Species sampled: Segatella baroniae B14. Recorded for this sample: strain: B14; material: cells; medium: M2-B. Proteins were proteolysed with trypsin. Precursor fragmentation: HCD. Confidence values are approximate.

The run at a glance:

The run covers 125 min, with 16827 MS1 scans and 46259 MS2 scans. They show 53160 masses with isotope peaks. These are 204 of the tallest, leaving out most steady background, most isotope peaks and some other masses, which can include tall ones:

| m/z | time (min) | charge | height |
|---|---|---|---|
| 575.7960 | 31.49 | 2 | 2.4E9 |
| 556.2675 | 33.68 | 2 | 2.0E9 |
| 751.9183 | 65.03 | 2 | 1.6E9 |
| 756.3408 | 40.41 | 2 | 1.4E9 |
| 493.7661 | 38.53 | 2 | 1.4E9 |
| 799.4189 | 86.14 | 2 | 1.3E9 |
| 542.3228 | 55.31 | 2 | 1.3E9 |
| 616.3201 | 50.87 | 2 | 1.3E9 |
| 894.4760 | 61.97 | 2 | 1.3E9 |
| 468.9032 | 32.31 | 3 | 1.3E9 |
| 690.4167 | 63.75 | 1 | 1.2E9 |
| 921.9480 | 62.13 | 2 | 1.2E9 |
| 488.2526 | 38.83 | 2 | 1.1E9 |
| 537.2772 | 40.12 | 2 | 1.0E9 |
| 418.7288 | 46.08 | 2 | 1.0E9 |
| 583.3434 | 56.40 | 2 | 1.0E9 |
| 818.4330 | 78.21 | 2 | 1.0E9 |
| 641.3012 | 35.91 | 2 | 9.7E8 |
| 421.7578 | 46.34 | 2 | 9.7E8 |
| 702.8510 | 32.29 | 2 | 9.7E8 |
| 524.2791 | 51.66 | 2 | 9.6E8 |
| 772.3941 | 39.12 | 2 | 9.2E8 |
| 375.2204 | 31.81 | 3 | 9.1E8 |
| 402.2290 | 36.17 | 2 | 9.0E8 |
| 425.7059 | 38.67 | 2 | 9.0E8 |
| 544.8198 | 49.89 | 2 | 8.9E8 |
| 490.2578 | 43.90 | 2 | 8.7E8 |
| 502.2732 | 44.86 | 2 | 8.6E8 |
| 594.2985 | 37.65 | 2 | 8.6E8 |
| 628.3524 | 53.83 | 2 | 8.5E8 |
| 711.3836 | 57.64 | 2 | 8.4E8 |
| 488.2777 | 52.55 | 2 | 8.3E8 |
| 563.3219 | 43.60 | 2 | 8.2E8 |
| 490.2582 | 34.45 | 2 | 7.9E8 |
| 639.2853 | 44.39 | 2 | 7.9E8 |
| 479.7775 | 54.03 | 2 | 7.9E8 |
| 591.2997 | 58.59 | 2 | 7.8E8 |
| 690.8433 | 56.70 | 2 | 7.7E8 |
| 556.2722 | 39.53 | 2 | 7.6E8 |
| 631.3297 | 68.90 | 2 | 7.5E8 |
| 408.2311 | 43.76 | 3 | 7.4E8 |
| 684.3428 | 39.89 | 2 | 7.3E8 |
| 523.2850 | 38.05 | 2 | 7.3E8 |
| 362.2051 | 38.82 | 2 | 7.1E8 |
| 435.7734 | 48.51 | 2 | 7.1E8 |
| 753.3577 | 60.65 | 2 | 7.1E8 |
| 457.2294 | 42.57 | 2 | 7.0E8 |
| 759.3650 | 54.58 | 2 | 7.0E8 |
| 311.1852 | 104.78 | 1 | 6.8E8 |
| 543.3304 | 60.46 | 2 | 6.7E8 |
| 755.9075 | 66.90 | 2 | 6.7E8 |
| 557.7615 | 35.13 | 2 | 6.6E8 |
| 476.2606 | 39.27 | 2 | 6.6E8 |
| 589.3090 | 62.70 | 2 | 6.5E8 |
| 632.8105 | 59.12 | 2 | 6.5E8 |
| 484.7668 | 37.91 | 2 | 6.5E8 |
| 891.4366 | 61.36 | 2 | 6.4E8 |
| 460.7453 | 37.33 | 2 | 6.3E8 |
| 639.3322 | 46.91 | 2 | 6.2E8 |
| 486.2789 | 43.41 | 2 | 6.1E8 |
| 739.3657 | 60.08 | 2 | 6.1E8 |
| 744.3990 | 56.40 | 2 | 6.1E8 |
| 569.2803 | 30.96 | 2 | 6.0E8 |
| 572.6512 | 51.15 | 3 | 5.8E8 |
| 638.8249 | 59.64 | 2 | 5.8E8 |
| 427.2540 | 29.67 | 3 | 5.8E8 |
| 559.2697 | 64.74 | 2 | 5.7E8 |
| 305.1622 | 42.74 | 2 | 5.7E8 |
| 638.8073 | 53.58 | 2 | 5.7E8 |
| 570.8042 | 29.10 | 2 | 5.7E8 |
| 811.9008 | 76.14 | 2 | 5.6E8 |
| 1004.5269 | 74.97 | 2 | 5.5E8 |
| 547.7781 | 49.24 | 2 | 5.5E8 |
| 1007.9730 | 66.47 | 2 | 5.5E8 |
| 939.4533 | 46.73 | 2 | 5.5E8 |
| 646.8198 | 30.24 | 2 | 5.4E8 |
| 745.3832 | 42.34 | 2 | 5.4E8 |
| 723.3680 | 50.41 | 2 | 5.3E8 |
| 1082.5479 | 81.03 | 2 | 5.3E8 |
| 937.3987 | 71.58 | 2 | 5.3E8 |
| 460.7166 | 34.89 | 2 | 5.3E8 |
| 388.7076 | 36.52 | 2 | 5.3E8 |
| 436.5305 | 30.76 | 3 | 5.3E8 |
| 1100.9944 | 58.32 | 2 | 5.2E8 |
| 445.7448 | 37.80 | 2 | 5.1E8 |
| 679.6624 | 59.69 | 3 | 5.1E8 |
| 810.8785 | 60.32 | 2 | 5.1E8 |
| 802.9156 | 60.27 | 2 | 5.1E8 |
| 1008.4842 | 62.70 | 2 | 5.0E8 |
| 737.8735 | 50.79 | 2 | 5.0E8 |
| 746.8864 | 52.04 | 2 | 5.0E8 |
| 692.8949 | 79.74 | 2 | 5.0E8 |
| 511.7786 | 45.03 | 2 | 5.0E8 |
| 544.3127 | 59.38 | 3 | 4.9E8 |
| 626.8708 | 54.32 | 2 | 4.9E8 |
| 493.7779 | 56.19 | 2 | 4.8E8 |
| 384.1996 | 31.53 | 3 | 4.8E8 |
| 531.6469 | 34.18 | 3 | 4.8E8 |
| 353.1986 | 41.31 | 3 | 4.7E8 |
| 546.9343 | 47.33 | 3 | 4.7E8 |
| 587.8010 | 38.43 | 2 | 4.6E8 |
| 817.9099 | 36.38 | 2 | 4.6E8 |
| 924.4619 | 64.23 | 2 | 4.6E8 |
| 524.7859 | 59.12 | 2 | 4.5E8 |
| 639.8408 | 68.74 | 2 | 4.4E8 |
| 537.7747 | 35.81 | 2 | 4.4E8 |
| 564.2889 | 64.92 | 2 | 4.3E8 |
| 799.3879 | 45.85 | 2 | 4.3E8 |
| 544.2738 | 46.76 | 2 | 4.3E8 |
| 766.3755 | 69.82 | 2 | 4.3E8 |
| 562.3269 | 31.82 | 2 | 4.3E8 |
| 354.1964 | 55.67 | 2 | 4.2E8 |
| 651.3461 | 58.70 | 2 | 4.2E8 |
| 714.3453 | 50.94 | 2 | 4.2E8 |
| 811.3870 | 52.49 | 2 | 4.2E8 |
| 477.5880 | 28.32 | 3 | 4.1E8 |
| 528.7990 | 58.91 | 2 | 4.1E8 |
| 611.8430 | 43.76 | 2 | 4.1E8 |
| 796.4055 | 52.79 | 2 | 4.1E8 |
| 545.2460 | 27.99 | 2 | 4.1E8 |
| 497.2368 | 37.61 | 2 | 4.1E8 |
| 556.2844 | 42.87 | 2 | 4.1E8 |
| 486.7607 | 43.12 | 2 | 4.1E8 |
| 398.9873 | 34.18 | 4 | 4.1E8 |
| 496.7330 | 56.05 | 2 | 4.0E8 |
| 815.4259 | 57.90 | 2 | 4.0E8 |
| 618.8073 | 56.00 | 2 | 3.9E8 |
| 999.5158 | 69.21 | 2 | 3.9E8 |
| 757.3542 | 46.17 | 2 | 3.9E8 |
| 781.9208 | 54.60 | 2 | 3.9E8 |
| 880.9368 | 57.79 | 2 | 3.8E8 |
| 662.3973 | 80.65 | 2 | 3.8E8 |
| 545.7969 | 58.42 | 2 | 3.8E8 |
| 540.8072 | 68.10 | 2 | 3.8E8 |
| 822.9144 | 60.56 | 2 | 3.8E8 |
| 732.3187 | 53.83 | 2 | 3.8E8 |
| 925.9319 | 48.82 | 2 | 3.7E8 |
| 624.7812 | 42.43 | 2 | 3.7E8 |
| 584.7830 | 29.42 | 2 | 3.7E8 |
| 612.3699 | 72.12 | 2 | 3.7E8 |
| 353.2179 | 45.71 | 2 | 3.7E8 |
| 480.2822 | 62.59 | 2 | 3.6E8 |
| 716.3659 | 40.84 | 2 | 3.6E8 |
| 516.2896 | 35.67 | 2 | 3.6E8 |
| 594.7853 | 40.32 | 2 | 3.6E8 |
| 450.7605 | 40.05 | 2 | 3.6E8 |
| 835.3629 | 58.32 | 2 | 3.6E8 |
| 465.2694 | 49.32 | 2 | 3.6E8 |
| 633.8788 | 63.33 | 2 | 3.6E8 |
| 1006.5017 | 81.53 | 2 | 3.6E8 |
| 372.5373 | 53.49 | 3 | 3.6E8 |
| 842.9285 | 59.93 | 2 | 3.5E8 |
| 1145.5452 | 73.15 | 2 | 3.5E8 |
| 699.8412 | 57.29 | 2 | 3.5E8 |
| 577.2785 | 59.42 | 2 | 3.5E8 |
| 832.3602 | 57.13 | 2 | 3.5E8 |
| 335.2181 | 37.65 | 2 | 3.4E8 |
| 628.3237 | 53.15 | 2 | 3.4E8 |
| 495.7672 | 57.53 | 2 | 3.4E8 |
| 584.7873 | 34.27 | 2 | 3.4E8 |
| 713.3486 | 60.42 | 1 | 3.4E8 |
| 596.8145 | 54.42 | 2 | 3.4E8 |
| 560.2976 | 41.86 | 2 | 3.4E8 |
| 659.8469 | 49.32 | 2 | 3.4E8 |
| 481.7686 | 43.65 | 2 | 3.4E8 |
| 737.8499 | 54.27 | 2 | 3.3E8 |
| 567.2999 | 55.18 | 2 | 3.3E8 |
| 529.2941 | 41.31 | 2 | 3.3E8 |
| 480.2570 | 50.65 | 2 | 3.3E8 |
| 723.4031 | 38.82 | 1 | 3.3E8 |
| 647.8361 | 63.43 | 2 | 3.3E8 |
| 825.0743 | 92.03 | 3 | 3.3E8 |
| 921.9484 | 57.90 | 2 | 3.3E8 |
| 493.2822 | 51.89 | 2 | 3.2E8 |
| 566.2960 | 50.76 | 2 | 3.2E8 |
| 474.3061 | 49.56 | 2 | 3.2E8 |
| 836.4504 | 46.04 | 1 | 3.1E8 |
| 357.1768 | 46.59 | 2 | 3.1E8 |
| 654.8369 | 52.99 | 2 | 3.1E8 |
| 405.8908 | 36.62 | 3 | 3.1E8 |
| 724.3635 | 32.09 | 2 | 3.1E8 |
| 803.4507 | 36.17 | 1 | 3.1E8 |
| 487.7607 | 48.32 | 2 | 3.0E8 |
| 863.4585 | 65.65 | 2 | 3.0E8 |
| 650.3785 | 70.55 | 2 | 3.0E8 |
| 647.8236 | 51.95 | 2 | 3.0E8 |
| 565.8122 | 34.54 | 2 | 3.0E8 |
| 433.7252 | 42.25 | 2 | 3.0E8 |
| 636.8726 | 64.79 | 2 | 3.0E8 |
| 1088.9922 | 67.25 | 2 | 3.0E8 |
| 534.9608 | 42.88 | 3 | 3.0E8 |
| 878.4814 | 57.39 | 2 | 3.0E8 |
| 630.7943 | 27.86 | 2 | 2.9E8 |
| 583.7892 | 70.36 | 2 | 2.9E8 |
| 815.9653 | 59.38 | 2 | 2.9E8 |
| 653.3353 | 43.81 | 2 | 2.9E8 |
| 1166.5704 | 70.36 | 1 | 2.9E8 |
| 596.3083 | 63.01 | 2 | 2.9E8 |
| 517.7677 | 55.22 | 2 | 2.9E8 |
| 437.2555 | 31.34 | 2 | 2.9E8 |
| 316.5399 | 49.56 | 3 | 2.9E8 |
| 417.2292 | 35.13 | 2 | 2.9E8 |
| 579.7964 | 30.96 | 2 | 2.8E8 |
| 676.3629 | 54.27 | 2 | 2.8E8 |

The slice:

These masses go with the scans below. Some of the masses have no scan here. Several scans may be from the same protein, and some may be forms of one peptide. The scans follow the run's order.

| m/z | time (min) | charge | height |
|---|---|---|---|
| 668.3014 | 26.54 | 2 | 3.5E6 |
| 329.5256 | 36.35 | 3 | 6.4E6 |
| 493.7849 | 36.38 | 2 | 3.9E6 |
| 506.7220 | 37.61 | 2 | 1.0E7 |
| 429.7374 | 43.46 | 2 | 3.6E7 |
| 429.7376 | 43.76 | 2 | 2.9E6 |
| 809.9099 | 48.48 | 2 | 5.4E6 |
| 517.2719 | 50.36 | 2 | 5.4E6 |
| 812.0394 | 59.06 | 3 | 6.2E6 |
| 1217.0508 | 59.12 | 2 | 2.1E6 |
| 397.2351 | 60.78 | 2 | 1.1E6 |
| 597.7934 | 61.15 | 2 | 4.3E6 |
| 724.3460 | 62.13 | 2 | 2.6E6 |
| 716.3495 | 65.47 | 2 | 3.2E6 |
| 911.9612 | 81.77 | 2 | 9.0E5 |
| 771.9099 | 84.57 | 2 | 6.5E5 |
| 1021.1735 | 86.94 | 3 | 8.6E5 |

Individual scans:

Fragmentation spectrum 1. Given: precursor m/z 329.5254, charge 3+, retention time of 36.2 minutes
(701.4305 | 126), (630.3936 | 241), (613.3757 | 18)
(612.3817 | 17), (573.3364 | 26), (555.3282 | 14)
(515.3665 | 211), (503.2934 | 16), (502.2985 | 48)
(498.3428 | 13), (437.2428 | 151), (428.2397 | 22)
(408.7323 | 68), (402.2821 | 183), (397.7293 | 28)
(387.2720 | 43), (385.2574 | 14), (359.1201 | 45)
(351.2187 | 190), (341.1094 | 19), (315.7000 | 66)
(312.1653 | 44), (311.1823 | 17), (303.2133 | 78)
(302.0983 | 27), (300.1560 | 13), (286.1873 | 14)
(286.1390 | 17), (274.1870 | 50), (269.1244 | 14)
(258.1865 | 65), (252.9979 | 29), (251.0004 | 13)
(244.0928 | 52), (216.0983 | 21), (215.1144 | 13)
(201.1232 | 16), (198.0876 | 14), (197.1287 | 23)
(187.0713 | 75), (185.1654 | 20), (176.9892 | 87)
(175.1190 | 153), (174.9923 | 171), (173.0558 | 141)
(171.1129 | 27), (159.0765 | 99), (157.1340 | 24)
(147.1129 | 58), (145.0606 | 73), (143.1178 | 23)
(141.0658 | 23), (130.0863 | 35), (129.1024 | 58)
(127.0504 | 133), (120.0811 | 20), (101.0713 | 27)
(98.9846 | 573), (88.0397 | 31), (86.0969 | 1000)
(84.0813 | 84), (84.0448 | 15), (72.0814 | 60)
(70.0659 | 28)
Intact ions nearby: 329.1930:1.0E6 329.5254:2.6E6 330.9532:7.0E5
Top hit: LGDADLVRK [very strong, 99%]
Peak labels:
y1: 147.1129
y2: 303.2133
y3: 402.2821
y4: 515.3665
y4²⁺: 258.1865
y5: 630.3936
y5²⁺: 315.7000
y6: 701.4305
y6²⁺: 351.2187
y7²⁺: 408.7323
y8²⁺: 437.2428
b2: 171.1129
b3: 286.1390
y1-H2O: 129.1024
y1-NH3: 130.0863
y2-NH3: 286.1873
y3-NH3: 385.2574
y4-NH3: 498.3428
y5-H2O: 612.3817
y8-H2O²⁺: 428.2397
a2: 143.1178
int. GD-CO: 145.0606
int. DA-CO: 159.0765
int. GD: 173.0558
int. DA: 187.0713
int. GDA: 244.0928
int. ADL: 300.1560
int. DAD: 302.0983
int. GDAD: 359.1201
imm. V: 72.0814
imm. K-NH3: 84.0813
imm. L/I: 86.0969
imm. D: 88.0397

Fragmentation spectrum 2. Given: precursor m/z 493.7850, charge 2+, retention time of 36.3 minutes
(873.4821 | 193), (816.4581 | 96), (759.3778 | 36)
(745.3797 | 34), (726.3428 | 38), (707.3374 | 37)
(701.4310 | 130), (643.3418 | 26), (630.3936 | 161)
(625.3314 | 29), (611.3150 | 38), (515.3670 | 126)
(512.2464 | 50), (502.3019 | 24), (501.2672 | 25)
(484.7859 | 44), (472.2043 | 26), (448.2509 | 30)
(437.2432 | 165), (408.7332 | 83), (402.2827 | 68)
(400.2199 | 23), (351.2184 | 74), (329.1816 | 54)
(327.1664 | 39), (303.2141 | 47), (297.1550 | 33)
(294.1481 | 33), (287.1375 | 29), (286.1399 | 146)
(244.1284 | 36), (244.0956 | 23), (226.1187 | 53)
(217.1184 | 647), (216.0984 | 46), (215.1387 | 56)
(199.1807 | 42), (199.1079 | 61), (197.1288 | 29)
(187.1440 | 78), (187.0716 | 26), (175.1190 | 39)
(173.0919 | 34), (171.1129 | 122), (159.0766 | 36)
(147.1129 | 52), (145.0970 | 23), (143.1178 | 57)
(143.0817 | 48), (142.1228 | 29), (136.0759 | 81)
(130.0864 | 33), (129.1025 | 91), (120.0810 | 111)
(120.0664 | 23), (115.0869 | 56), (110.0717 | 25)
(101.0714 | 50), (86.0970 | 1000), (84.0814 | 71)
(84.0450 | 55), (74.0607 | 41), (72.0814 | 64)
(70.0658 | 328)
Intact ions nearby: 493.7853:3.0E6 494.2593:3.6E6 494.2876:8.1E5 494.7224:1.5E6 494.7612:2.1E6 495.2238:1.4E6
Same neutral mass as scan 1, in a different charge state and at about the same time. Shared peaks include that scan's y2, y3, y4, y5, y6, y6²⁺, y7²⁺ and y8²⁺.
Top hit: LGDADLVRK [very strong, 99%]
Peak labels:
y1: 147.1129
y2: 303.2141
y3: 402.2827
y4: 515.3670
y5: 630.3936
y6: 701.4310
y6²⁺: 351.2184
y7: 816.4581
y7²⁺: 408.7332
y8: 873.4821
y8²⁺: 437.2432
b2: 171.1129
b3: 286.1399
b5: 472.2043
y1-H2O: 129.1025
y1-NH3: 130.0864
y7-NH3²⁺: 400.2199
a2: 143.1178
int. DA-CO: 159.0766
int. DA: 187.0716
imm. V: 72.0814
imm. K-NH3: 84.0814
imm. L/I: 86.0970

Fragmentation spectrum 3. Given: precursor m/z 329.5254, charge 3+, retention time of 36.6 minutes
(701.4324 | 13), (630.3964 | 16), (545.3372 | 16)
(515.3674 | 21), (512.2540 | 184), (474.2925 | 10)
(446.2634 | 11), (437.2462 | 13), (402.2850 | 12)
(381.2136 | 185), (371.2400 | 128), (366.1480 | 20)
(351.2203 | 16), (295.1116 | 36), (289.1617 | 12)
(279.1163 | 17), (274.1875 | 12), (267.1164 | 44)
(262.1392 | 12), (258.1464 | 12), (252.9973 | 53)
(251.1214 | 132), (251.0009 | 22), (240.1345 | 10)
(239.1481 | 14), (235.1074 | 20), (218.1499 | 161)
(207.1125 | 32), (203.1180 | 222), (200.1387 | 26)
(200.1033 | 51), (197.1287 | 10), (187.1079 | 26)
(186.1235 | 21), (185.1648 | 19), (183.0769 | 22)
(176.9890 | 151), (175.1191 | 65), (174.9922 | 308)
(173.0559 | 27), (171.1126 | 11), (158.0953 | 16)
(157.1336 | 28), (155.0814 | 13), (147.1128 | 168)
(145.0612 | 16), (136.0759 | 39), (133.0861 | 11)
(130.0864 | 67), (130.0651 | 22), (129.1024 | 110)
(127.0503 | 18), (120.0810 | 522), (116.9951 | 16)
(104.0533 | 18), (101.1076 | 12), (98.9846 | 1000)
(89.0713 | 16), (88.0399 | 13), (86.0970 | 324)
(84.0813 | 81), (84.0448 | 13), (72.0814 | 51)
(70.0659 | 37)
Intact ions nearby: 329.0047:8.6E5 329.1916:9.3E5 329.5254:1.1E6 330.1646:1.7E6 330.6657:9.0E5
The same precursor as scan 1 and at about the same time. Recurring here: scan 1's b2, y1, y3, y4, y5, y6, y6²⁺ and y8²⁺.
Top hit: LGDADLVRK [very strong, 99%]
Peak labels:
y1: 147.1128
y3: 402.2850
y4: 515.3674
y5: 630.3964
y6: 701.4324
y6²⁺: 351.2203
y8²⁺: 437.2462
b2: 171.1126
y1-H2O: 129.1024
y1-NH3: 130.0864
a3: 258.1464
imm. V: 72.0814
imm. K-NH3: 84.0813
imm. L/I: 86.0970
imm. D: 88.0399
imm. K: 101.1076

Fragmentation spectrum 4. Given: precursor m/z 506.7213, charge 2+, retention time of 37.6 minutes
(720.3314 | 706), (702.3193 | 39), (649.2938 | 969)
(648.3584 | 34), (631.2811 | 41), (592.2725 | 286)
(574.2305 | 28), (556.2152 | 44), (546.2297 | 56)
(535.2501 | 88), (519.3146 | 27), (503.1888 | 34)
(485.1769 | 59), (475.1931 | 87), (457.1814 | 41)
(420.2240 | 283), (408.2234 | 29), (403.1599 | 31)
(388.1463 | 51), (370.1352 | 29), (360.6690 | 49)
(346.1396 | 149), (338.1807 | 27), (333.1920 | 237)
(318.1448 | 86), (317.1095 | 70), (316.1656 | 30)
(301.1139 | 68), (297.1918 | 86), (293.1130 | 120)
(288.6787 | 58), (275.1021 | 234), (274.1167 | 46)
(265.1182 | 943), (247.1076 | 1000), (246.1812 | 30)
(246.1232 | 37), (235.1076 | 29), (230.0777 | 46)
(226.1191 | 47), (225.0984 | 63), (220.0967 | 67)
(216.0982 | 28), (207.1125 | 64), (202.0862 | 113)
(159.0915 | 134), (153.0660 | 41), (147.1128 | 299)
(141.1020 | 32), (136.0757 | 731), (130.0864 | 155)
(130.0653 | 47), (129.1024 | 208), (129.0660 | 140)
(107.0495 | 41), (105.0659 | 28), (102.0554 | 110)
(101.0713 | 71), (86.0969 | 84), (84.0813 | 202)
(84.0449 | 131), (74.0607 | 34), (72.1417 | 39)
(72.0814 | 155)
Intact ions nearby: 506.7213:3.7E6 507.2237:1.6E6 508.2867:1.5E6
Top hit: EYAGGDSWK [very strong, 99%]
Peak labels:
y1: 147.1128
y2: 333.1920
y3: 420.2240
y4: 535.2501
y5: 592.2725
y6: 649.2938
y7: 720.3314
y7²⁺: 360.6690
b2: 293.1130
y1-H2O: 129.1024
y1-NH3: 130.0864
y2-NH3: 316.1656
y6-H2O: 631.2811
y7-H2O: 702.3193
b2-H2O: 275.1021
b3-H2O: 346.1396
b4-H2O: 403.1599
a1: 102.0554
a2: 265.1182
int. AG-CO: 101.0713
int. AG: 129.0660
int. YA-CO: 207.1125
int. GGD: 230.0777
int. YA: 235.1076
int. SW-CO: 246.1232
int. SW: 274.1167
int. AGGD: 301.1139
int. GGDS: 317.1095
imm. E-H2O: 84.0449
imm. K-NH3: 84.0813
imm. Y: 136.0757
imm. W: 159.0915

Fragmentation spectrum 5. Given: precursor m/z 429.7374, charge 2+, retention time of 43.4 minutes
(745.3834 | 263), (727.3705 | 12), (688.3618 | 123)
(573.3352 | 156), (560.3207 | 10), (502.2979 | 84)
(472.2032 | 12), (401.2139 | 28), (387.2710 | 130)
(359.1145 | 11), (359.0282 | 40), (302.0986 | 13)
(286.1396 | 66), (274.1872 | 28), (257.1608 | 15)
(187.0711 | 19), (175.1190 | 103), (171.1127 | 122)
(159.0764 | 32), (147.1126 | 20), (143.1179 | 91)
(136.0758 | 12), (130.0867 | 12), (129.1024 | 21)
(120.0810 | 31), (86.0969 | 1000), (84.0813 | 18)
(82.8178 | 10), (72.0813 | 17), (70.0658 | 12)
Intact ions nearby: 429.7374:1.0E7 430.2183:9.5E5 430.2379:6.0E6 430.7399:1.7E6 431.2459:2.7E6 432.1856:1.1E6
Relative to scan 1, this peptide measures about 128.09 Da lighter. Recurring here: that scan's b2 and b3. Shifted by that mass: that scan's y2 to 175.1190 (y1 here), y3 to 274.1872 (y2 here), y4 to 387.2710 (y3 here), y5 to 502.2979 (y4 here), y6 to 573.3352 (y5 here).
Top hit: LGDADLVR [very strong, 99%]
Peak labels:
y1: 175.1190
y2: 274.1872
y3: 387.2710
y4: 502.2979
y5: 573.3352
y6: 688.3618
y7: 745.3834
b2: 171.1127
b3: 286.1396
b5: 472.2032
y2-NH3: 257.1608
y7-H2O: 727.3705
a2: 143.1179
int. DA-CO: 159.0764
int. DA: 187.0711
int. DAD: 302.0986
imm. V: 72.0813
imm. L/I: 86.0969

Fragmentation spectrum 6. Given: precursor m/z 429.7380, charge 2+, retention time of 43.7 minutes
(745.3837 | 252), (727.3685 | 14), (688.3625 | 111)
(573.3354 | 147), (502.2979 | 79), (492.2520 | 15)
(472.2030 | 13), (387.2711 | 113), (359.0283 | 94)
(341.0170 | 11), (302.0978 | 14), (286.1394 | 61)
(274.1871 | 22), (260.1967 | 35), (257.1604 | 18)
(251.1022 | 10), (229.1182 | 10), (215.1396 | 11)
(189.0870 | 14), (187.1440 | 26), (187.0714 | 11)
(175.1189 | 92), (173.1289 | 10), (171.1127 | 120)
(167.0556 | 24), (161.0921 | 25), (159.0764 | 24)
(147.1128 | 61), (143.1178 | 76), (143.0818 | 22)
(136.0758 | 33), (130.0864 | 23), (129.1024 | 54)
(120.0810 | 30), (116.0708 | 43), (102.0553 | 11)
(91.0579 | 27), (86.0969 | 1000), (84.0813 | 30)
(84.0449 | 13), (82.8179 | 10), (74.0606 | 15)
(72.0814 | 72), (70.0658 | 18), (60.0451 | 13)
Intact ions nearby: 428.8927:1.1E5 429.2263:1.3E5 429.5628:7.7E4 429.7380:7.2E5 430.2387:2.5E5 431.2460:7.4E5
Same precursor as scan 5 and at about the same time. Recurring here: that scan's b5, y1, y2, y3, y4, y5, y6 and y7.
Top hit: LGDADLVR [very strong, 99%]
Peak labels:
y1: 175.1189
y2: 274.1871
y3: 387.2711
y4: 502.2979
y5: 573.3354
y6: 688.3625
y7: 745.3837
b2: 171.1127
b3: 286.1394
b5: 472.2030
y2-NH3: 257.1604
y7-H2O: 727.3685
a2: 143.1178
int. DA-CO: 159.0764
int. DA: 187.0714
int. DL: 229.1182
int. DAD: 302.0978
imm. V: 72.0814
imm. L/I: 86.0969

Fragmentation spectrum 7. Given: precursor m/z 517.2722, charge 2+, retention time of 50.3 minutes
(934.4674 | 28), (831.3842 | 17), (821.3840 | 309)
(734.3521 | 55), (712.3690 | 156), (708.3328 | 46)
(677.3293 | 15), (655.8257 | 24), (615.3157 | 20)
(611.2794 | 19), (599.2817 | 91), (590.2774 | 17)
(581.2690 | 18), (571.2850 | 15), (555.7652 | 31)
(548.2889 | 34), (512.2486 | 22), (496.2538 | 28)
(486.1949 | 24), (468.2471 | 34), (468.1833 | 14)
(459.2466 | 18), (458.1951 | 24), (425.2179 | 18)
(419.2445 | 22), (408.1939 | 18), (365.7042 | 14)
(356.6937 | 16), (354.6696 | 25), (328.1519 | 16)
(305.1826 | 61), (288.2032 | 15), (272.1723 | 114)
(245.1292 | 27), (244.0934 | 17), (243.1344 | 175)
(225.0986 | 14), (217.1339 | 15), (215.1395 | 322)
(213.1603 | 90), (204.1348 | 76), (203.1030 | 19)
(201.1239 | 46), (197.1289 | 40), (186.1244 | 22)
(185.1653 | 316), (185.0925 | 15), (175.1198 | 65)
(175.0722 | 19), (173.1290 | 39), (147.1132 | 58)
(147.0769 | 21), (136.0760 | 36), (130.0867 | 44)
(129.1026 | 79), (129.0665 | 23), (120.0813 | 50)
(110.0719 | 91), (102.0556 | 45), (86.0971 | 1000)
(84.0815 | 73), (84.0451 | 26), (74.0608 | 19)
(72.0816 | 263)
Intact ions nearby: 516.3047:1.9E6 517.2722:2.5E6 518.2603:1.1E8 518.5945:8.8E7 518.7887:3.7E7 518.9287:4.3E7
Top hit: VLSGEEMLR [very strong, 99%]
Peak labels:
y1: 175.1198
y2: 288.2032
y3: 419.2445
y4: 548.2889
y5: 677.3293
y6: 734.3521
y7: 821.3840
y8: 934.4674
b2: 213.1603
b5-H2O: 468.2471
a2: 185.1653
int. LS-CO: 173.1290
int. LS: 201.1239
imm. V: 72.0816
imm. E-H2O: 84.0451
imm. L/I: 86.0971
imm. E: 102.0556

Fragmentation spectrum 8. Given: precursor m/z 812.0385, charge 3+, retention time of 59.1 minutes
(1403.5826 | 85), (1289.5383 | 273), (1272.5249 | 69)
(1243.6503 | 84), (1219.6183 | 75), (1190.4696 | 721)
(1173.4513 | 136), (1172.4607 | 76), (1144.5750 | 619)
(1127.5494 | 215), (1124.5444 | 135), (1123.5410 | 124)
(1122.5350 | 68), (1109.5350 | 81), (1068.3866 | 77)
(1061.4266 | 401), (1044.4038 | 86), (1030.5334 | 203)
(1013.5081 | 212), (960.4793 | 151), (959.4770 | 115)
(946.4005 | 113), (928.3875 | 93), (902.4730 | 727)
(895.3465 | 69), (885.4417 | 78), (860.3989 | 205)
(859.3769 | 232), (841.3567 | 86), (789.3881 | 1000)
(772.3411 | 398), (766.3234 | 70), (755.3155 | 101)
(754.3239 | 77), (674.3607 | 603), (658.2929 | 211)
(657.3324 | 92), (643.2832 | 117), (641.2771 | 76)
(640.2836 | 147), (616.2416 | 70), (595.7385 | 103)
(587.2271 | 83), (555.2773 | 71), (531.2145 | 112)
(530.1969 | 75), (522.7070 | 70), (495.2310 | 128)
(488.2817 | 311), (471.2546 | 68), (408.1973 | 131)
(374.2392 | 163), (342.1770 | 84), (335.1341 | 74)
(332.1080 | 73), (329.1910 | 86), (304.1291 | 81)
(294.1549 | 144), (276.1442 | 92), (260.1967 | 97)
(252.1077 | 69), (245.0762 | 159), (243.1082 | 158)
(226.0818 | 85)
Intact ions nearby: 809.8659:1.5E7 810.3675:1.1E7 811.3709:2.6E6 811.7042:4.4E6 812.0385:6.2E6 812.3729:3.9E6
Top hit: GVHNSYNSSDEVNQLDWNNLK selected as M+1 [very strong, 99%]
Peak labels:
y2: 260.1967
y3: 374.2392
y4: 488.2817
y5: 674.3607
y6: 789.3881
y7: 902.4730
y8: 1030.5334
y9: 1144.5750
y10: 1243.6503
b3: 294.1549
b4: 408.1973
b5: 495.2310
b6: 658.2929
b7: 772.3411
b9: 946.4005
b10: 1061.4266
b10²⁺: 531.2145
b11: 1190.4696
b11²⁺: 595.7385
b12: 1289.5383
b13: 1403.5826
b14²⁺: 766.3234
y4-NH3: 471.2546
y5-NH3: 657.3324
y7-NH3: 885.4417
y8-NH3: 1013.5081
y9-NH3: 1127.5494
b3-H2O: 276.1442
b6-H2O: 640.2836
b7-H2O: 754.3239
b7-NH3: 755.3155
b8-H2O: 841.3567
b9-H2O: 928.3875
b10-NH3: 1044.4038
b10-NH3²⁺: 522.7070
b11-H2O: 1172.4607
b11-NH3: 1173.4513
b11-NH3²⁺: 587.2271
int. NQ: 243.1082
int. DE: 245.0762
int. HN: 252.1077
int. SDE: 332.1080
int. VNQ: 342.1770
int. DWNN: 530.1969

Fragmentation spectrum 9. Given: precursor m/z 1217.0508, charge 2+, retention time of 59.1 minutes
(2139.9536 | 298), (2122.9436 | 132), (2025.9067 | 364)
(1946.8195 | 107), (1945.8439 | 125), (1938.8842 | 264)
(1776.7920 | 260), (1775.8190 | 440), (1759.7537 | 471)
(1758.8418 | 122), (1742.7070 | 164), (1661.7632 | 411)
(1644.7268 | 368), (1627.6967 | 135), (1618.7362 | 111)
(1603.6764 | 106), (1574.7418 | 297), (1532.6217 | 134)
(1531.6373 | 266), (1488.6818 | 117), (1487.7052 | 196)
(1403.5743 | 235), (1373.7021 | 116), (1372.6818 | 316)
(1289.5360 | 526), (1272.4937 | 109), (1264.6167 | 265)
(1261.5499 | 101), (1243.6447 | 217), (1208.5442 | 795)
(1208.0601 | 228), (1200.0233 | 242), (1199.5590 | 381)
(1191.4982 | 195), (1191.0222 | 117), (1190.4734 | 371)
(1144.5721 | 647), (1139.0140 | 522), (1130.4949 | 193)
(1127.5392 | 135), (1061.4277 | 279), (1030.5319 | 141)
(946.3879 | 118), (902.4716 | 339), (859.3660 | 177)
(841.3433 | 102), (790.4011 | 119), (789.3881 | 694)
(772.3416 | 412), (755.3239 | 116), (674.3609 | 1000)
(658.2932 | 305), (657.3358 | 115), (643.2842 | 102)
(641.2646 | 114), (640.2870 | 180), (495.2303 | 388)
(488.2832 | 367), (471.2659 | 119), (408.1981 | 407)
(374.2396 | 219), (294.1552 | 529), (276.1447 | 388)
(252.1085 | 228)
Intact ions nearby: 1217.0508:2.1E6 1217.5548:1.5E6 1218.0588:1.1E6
Top hit: GVHNSYNSSDEVNQLDWNNLK [very strong, 99%]
Peak labels:
y3: 374.2396
y4: 488.2832
y5: 674.3609
y6: 789.3881
y7: 902.4716
y8: 1030.5319
y9: 1144.5721
y10: 1243.6447
y11: 1372.6818
y12: 1487.7052
y13: 1574.7418
y14: 1661.7632
y15: 1775.8190
y16: 1938.8842
y17: 2025.9067
y18: 2139.9536
y19²⁺: 1139.0140
b3: 294.1552
b4: 408.1981
b5: 495.2303
b6: 658.2932
b7: 772.3416
b8: 859.3660
b10: 1061.4277
b11: 1190.4734
b12: 1289.5360
b13: 1403.5743
b14: 1531.6373
b15: 1644.7268
b16: 1759.7537
b17: 1945.8439
y5-NH3: 657.3358
y9-NH3: 1127.5392
y18-NH3: 2122.9436
y19-NH3²⁺: 1130.4949
b3-H2O: 276.1447
b6-H2O: 640.2870
b6-NH3: 641.2646
b15-NH3: 1627.6967
b16-NH3: 1742.7070
a12: 1261.5499
parent-H2O²⁺: 1208.0601
parent-NH3²⁺: 1208.5442
int. HN: 252.1085

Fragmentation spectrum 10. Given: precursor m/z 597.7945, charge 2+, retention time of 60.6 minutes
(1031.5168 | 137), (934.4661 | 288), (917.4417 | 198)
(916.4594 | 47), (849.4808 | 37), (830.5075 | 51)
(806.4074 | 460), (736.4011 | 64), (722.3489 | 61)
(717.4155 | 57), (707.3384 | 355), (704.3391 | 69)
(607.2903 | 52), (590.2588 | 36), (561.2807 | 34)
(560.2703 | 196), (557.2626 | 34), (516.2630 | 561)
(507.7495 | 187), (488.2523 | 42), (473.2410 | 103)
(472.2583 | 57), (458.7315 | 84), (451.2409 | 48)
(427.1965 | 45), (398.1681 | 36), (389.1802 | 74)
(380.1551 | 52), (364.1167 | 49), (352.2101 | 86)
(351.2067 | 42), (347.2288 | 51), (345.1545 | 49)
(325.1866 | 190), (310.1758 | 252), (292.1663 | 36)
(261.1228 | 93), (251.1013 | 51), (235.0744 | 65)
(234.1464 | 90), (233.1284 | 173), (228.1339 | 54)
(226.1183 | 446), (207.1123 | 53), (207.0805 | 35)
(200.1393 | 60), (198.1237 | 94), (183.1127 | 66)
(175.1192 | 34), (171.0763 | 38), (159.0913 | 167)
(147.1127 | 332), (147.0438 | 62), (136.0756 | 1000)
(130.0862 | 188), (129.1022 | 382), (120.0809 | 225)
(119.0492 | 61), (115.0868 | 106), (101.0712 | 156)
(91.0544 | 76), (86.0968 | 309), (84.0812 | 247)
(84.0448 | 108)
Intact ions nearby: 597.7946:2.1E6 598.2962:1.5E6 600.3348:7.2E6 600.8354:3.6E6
Top hit: YPQVFSYYK [very strong, 99%]
Peak labels:
y1: 147.1127
y2: 310.1758
y3: 473.2410
y4: 560.2703
y5: 707.3384
y6: 806.4074
y7: 934.4661
y8: 1031.5168
y8²⁺: 516.2630
b2: 261.1228
b3: 389.1802
b4: 488.2523
b6: 722.3489
y1-H2O: 129.1022
y1-NH3: 130.0862
y2-H2O: 292.1663
y7-H2O: 916.4594
y7-NH3: 917.4417
y7-H2O²⁺: 458.7315
y8-NH3²⁺: 507.7495
b6-H2O: 704.3391
a2: 233.1284
int. PQ-CO: 198.1237
int. QV-CO: 200.1393
int. PQ: 226.1183
int. QV: 228.1339
int. SY: 251.1013
int. PQV: 325.1866
int. FSY: 398.1681
int. PQVF: 472.2583
imm. Q-NH3: 84.0448
imm. K-NH3: 84.0812
imm. Q: 101.0712
imm. F: 120.0809
imm. Y: 136.0756

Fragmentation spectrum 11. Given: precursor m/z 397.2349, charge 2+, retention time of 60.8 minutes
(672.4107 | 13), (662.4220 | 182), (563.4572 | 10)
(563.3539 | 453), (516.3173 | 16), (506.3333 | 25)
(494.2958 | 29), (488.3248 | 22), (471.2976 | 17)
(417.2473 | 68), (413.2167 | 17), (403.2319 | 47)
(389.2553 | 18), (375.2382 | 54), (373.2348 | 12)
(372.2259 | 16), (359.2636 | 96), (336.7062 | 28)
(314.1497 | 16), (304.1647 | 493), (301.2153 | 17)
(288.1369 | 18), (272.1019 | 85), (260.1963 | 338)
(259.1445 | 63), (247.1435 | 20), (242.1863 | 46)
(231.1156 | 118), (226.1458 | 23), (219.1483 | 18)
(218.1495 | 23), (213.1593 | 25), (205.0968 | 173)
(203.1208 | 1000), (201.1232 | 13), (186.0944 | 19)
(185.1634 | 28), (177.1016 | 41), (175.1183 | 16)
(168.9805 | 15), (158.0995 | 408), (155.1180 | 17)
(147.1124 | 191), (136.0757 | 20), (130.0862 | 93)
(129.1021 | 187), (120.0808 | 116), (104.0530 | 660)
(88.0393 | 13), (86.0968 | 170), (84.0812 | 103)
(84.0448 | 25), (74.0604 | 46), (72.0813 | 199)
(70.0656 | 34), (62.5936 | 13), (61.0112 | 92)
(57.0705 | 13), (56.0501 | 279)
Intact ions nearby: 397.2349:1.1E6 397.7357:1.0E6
Top hit: MVGFVLK [very strong, 99%]
Peak labels:
y1: 147.1124
y2: 260.1963
y3: 359.2636
y4: 506.3333
y5: 563.3539
y6: 662.4220
b2: 231.1156
b3: 288.1369
y1-H2O: 129.1021
y1-NH3: 130.0862
y2-H2O: 242.1863
y4-H2O: 488.3248
a2: 203.1208
int. GF-CO: 177.1016
int. VL-CO: 185.1634
int. GF: 205.0968
int. VL: 213.1593
int. FV-CO: 219.1483
int. FV: 247.1435
int. VGF: 304.1647
int. VGFV: 403.2319
int. GFVL: 417.2473
imm. V: 72.0813
imm. K-NH3: 84.0812
imm. L/I: 86.0968
imm. M: 104.0530
imm. F: 120.0808

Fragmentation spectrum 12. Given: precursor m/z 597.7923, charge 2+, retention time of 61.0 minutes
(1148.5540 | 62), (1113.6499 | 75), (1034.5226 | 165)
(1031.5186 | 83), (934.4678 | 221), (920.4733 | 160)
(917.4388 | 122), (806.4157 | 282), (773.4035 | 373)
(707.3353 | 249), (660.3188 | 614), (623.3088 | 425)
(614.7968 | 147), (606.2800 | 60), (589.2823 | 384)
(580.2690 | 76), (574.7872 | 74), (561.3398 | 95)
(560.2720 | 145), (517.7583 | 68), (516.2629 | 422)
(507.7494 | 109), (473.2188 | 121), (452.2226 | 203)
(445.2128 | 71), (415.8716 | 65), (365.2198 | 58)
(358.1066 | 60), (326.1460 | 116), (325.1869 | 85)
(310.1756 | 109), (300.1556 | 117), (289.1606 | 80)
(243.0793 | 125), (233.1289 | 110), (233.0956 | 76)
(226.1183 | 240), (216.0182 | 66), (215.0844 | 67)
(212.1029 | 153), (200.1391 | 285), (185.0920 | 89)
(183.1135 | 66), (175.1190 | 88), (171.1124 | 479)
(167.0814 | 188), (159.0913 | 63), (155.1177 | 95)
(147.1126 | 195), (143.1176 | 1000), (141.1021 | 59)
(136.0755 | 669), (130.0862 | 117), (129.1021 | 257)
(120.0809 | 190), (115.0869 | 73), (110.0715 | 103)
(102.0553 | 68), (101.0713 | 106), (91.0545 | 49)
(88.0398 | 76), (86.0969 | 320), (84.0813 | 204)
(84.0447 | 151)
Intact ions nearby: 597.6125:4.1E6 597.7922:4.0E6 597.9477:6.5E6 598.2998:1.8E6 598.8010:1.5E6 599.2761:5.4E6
The same precursor as scan 10 and at about the same time. The peaks in common include scan 10's y1, y2, y4, y5, y7, y8 and y8²⁺.
Top hit: YPQVFSYYK [very strong, 99%]
Peak labels:
y1: 147.1126
y2: 310.1756
y4: 560.2720
y5: 707.3353
y7: 934.4678
y8: 1031.5186
y8²⁺: 516.2629
y1-H2O: 129.1021
y1-NH3: 130.0862
y7-NH3: 917.4388
y8-NH3²⁺: 507.7494
a2: 233.1289
parent-NH3²⁺: 589.2823
int. PQV: 325.1869
imm. Q-NH3: 84.0447
imm. K-NH3: 84.0813
imm. Q: 101.0713
imm. F: 120.0809
imm. Y: 136.0755

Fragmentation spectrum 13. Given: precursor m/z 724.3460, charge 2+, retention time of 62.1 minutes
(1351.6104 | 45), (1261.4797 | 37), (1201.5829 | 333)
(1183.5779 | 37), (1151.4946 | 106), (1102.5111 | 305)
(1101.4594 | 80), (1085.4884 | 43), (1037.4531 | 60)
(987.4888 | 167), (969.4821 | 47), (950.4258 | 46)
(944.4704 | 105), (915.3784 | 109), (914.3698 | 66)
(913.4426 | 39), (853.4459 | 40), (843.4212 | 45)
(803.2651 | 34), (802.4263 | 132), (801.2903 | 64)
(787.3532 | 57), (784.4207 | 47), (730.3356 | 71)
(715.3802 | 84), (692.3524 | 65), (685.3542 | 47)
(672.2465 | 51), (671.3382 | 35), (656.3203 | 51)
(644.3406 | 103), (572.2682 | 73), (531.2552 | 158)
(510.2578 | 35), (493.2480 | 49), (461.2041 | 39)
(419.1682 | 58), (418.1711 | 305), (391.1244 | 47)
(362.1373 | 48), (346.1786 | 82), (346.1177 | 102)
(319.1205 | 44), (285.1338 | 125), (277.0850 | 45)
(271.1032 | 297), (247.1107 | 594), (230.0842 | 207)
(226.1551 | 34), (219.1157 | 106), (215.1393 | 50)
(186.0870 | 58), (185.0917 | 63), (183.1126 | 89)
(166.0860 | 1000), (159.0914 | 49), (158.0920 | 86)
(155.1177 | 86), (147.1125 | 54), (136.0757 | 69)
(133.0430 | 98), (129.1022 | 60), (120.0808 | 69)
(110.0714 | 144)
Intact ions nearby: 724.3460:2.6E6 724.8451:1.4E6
Top hit: VM(ox)VDGQSALIFHD [very strong, 99%]
Peak labels:
y2: 271.1032
y3: 418.1711
y4: 531.2552
y5: 644.3406
y6: 715.3802
y9: 987.4888
y10: 1102.5111
y11: 1201.5829
b2: 247.1107
b3: 346.1786
b4: 461.2041
y8-NH3: 913.4426
y9-H2O: 969.4821
y10-NH3: 1085.4884
y11-H2O: 1183.5779
b2-CH4SO: 183.1126
b9-CH4SO: 853.4459
a2: 219.1157
parent-CH4SO²⁺: 692.3524
int. GQ-CO: 158.0920
int. GQ: 186.0870
int. FH: 285.1338
int. M(ox)VD: 362.1373
imm. H: 110.0714
imm. F: 120.0808
Probable co-eluting peptide: M(ox)ENITLGYTFDK [z=2] - y1 147.1125, b2 277.0850, b3 391.1244, y4 510.2578, y6 730.3356, y7 843.4212, y8 944.4704

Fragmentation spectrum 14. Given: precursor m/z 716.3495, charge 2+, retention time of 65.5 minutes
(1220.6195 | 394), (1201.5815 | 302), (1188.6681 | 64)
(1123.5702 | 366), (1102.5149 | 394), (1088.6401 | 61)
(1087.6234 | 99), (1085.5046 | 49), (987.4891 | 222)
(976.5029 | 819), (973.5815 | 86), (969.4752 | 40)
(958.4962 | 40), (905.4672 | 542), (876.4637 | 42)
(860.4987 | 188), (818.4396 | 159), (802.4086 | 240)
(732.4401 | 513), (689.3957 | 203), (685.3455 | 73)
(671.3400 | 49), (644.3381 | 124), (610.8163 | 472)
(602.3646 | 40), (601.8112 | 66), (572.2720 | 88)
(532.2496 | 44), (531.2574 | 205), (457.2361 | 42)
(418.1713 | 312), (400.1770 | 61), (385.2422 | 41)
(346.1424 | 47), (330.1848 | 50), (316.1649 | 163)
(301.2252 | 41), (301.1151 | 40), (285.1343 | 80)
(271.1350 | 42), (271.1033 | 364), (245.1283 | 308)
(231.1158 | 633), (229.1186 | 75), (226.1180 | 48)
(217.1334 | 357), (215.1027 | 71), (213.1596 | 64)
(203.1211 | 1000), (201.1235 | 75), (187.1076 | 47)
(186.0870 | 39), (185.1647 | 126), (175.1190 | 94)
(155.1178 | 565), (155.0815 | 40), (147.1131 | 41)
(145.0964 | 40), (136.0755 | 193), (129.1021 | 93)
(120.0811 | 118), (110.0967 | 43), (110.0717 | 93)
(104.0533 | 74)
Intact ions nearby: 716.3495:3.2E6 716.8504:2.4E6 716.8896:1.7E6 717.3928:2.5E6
Relative to scan 13, this peptide measures about 15.99 Da lighter. Recurring here: scan 13's y2, y3, y4, y5, y9, y10 and y11. Shifted by that mass: that scan's b2 to 231.1158, b3 to 330.1848.
Top hit: VMVDGQSALIFHD [very strong, 99%]
Peak labels:
y2: 271.1033
y3: 418.1713
y4: 531.2574
y5: 644.3381
y7: 802.4086
y9: 987.4891
y10: 1102.5149
y11: 1201.5815
b2: 231.1158
b3: 330.1848
y9-H2O: 969.4752
a2: 203.1211
int. DGQ: 301.1151
int. MVD: 346.1424
int. SALI: 385.2422
imm. M: 104.0533
imm. H: 110.0717
imm. F: 120.0811
Probable co-eluting peptide: VLPFASESSQLVR [z=2] - y1 175.1190, b2 213.1596, y5 602.3646, y6 689.3957, y7 818.4396, y8 905.4672, y9 976.5029, y10 1123.5702, y11 1220.6195

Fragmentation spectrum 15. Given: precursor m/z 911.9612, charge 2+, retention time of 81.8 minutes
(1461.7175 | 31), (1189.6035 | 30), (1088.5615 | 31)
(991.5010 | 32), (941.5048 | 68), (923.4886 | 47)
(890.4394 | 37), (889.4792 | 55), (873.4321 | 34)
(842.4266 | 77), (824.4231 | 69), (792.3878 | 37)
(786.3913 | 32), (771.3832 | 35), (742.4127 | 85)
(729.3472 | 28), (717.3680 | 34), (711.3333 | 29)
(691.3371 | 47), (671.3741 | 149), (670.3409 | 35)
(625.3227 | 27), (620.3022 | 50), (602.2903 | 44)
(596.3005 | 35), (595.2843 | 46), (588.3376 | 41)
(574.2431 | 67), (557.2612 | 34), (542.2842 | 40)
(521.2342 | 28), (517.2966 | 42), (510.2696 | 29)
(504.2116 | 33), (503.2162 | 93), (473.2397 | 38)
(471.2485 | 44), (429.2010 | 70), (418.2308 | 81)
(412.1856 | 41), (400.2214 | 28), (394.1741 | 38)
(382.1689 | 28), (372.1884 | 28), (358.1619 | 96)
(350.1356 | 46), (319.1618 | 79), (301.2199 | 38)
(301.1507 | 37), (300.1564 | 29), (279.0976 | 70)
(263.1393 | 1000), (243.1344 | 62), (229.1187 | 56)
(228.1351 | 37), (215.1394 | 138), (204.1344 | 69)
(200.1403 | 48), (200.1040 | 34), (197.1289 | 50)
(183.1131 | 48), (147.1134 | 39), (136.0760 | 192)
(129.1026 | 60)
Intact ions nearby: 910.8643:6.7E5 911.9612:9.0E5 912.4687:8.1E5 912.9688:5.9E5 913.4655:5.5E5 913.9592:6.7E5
Top hit: LDELAQTAVFTSQGVPF [very strong, 99%]
Peak labels:
y2: 263.1393
b2: 229.1187
b3: 358.1619
b4: 471.2485
b5: 542.2842
b6: 670.3409
b7: 771.3832
b8: 842.4266
b9: 941.5048
b10: 1088.5615
b11: 1189.6035
b14: 1461.7175
y7-H2O: 717.3680
b8-H2O: 824.4231
b9-H2O: 923.4886
int. AQT: 301.1507
int. AQTA: 372.1884
int. QTAV: 400.2214
int. DELA: 429.2010

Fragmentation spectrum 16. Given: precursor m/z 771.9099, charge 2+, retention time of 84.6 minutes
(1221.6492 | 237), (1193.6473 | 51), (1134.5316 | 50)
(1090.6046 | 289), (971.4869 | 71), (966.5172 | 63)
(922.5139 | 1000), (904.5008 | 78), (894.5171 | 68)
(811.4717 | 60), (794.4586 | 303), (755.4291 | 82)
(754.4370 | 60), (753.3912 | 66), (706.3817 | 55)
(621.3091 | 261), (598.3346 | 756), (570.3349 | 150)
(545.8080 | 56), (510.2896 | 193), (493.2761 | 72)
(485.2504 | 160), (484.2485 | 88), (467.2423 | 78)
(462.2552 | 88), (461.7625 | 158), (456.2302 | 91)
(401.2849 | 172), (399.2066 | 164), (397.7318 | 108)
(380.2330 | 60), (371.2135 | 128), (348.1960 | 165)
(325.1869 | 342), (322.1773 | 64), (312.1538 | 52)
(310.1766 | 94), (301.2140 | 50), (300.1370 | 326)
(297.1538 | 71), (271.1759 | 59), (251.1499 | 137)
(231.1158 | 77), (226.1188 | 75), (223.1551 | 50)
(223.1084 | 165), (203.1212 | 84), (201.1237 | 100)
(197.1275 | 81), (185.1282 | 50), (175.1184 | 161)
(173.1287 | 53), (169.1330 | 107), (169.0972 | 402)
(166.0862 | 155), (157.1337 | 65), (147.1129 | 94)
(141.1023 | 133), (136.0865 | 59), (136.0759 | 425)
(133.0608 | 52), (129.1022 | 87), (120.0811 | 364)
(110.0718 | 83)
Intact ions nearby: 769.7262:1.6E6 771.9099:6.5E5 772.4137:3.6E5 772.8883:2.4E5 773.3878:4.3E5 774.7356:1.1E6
Top hit: HLSFLPVQPAMVGF [very strong, 99%]
Peak labels:
y1: 166.0862
y2: 223.1084
y3: 322.1773
y6: 621.3091
b2: 251.1499
b4: 485.2504
b5: 598.3346
b7: 794.4586
b7²⁺: 397.7318
b8: 922.5139
b8²⁺: 461.7625
b9²⁺: 510.2896
b10: 1090.6046
b10²⁺: 545.8080
b11: 1221.6492
b4-H2O: 467.2423
b8-H2O: 904.5008
a2: 223.1551
a8: 894.5171
a11: 1193.6473
int. PA-CO: 141.1023
int. PA: 169.0972
int. PV-CO: 169.1330
int. LS-CO: 173.1287
int. PV: 197.1275
int. LS: 201.1237
int. MV-CO: 203.1212
int. QP: 226.1188
int. MV: 231.1158
int. QPA: 297.1538
int. PAM: 300.1370
int. PVQ: 325.1869
int. PAMV: 399.2066
int. PAMVG: 456.2302
int. PVQPA: 493.2761
imm. H: 110.0718
imm. F: 120.0811

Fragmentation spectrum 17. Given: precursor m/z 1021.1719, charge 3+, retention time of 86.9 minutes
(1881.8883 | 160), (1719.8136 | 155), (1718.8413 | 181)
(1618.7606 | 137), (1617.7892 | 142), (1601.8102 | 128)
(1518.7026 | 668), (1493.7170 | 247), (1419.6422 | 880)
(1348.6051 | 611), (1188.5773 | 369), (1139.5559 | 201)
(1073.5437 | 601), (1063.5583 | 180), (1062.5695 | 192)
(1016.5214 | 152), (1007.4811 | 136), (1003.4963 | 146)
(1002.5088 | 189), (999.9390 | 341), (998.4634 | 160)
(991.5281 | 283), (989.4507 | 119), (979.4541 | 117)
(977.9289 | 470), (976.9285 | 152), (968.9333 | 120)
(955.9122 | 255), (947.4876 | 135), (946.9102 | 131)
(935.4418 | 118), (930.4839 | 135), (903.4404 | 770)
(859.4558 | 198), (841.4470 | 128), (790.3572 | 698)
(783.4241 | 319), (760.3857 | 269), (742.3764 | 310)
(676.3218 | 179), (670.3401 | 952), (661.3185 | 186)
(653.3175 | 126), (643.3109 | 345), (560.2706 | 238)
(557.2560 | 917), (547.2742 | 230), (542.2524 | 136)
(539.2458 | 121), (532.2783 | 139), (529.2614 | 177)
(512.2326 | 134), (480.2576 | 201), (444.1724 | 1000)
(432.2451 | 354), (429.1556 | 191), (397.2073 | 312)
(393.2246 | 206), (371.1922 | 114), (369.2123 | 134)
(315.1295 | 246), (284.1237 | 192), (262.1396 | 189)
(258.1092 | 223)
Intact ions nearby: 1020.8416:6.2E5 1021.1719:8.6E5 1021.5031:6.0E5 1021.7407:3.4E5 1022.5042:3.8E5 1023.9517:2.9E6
Top hit: DAQEIIIPEGLYTVVAC(cam)DGIINEDGIDK selected as M+1 [very strong, 99%]
Peak labels:
y2: 262.1396
y4: 432.2451
y5: 547.2742
y7: 790.3572
y8: 903.4404
y9: 1016.5214
y10: 1073.5437
y11: 1188.5773
y12: 1348.6051
y13: 1419.6422
y14: 1518.7026
y15: 1617.7892
y17: 1881.8883
y21²⁺: 1139.5559
b3: 315.1295
b4: 444.1724
b5: 557.2560
b6: 670.3401
b7: 783.4241
y5-H2O: 529.2614
b5-H2O: 539.2458
b6-NH3: 653.3175
int. QE: 258.1092
int. PEG: 284.1237
int. QEI: 371.1922
int. IPEG: 397.2073
int. PEGLY: 560.2706
int. PEGLYT: 661.3185

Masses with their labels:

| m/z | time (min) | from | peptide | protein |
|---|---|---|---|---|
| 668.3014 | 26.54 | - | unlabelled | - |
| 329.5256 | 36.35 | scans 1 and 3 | LGDADLVRK | pulA |
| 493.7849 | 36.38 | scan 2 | LGDADLVRK | pulA |
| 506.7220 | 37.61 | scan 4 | EYAGGDSWK | pulA |
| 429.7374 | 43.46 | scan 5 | LGDADLVR | pulA |
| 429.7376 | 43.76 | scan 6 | LGDADLVR | pulA |
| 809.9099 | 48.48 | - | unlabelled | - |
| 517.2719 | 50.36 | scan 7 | VLSGEEMLR | pulA |
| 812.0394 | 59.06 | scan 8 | GVHNSYNSSDEVNQLDWNNLK selected as M+1 | pulA |
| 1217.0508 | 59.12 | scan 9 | GVHNSYNSSDEVNQLDWNNLK | pulA |
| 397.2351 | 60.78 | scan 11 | MVGFVLK | pulA |
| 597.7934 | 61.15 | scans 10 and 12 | YPQVFSYYK | pulA |
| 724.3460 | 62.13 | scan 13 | VM(ox)VDGQSALIFHD | pulA |
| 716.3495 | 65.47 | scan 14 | VMVDGQSALIFHD | pulA |
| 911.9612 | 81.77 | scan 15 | LDELAQTAVFTSQGVPF | pulA |
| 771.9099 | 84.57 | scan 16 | HLSFLPVQPAMVGF | pulA |
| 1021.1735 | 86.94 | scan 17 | DAQEIIIPEGLYTVVAC(cam)DGIINEDGIDK selected as M+1 | pulA |

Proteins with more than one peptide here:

- Scans 1, 2, 3, 4, 5, 6, 7, 8, 9, 10, 11, 12, 13, 14, 15, 16 and 17: 11 peptides of Pullulanase, type I (pulA, D8DXY8, Segatella baroniae). These scans cover residues 462-487, 491-511, 513-521, 535-569, 580-607 and 613-625 of its 625 residues.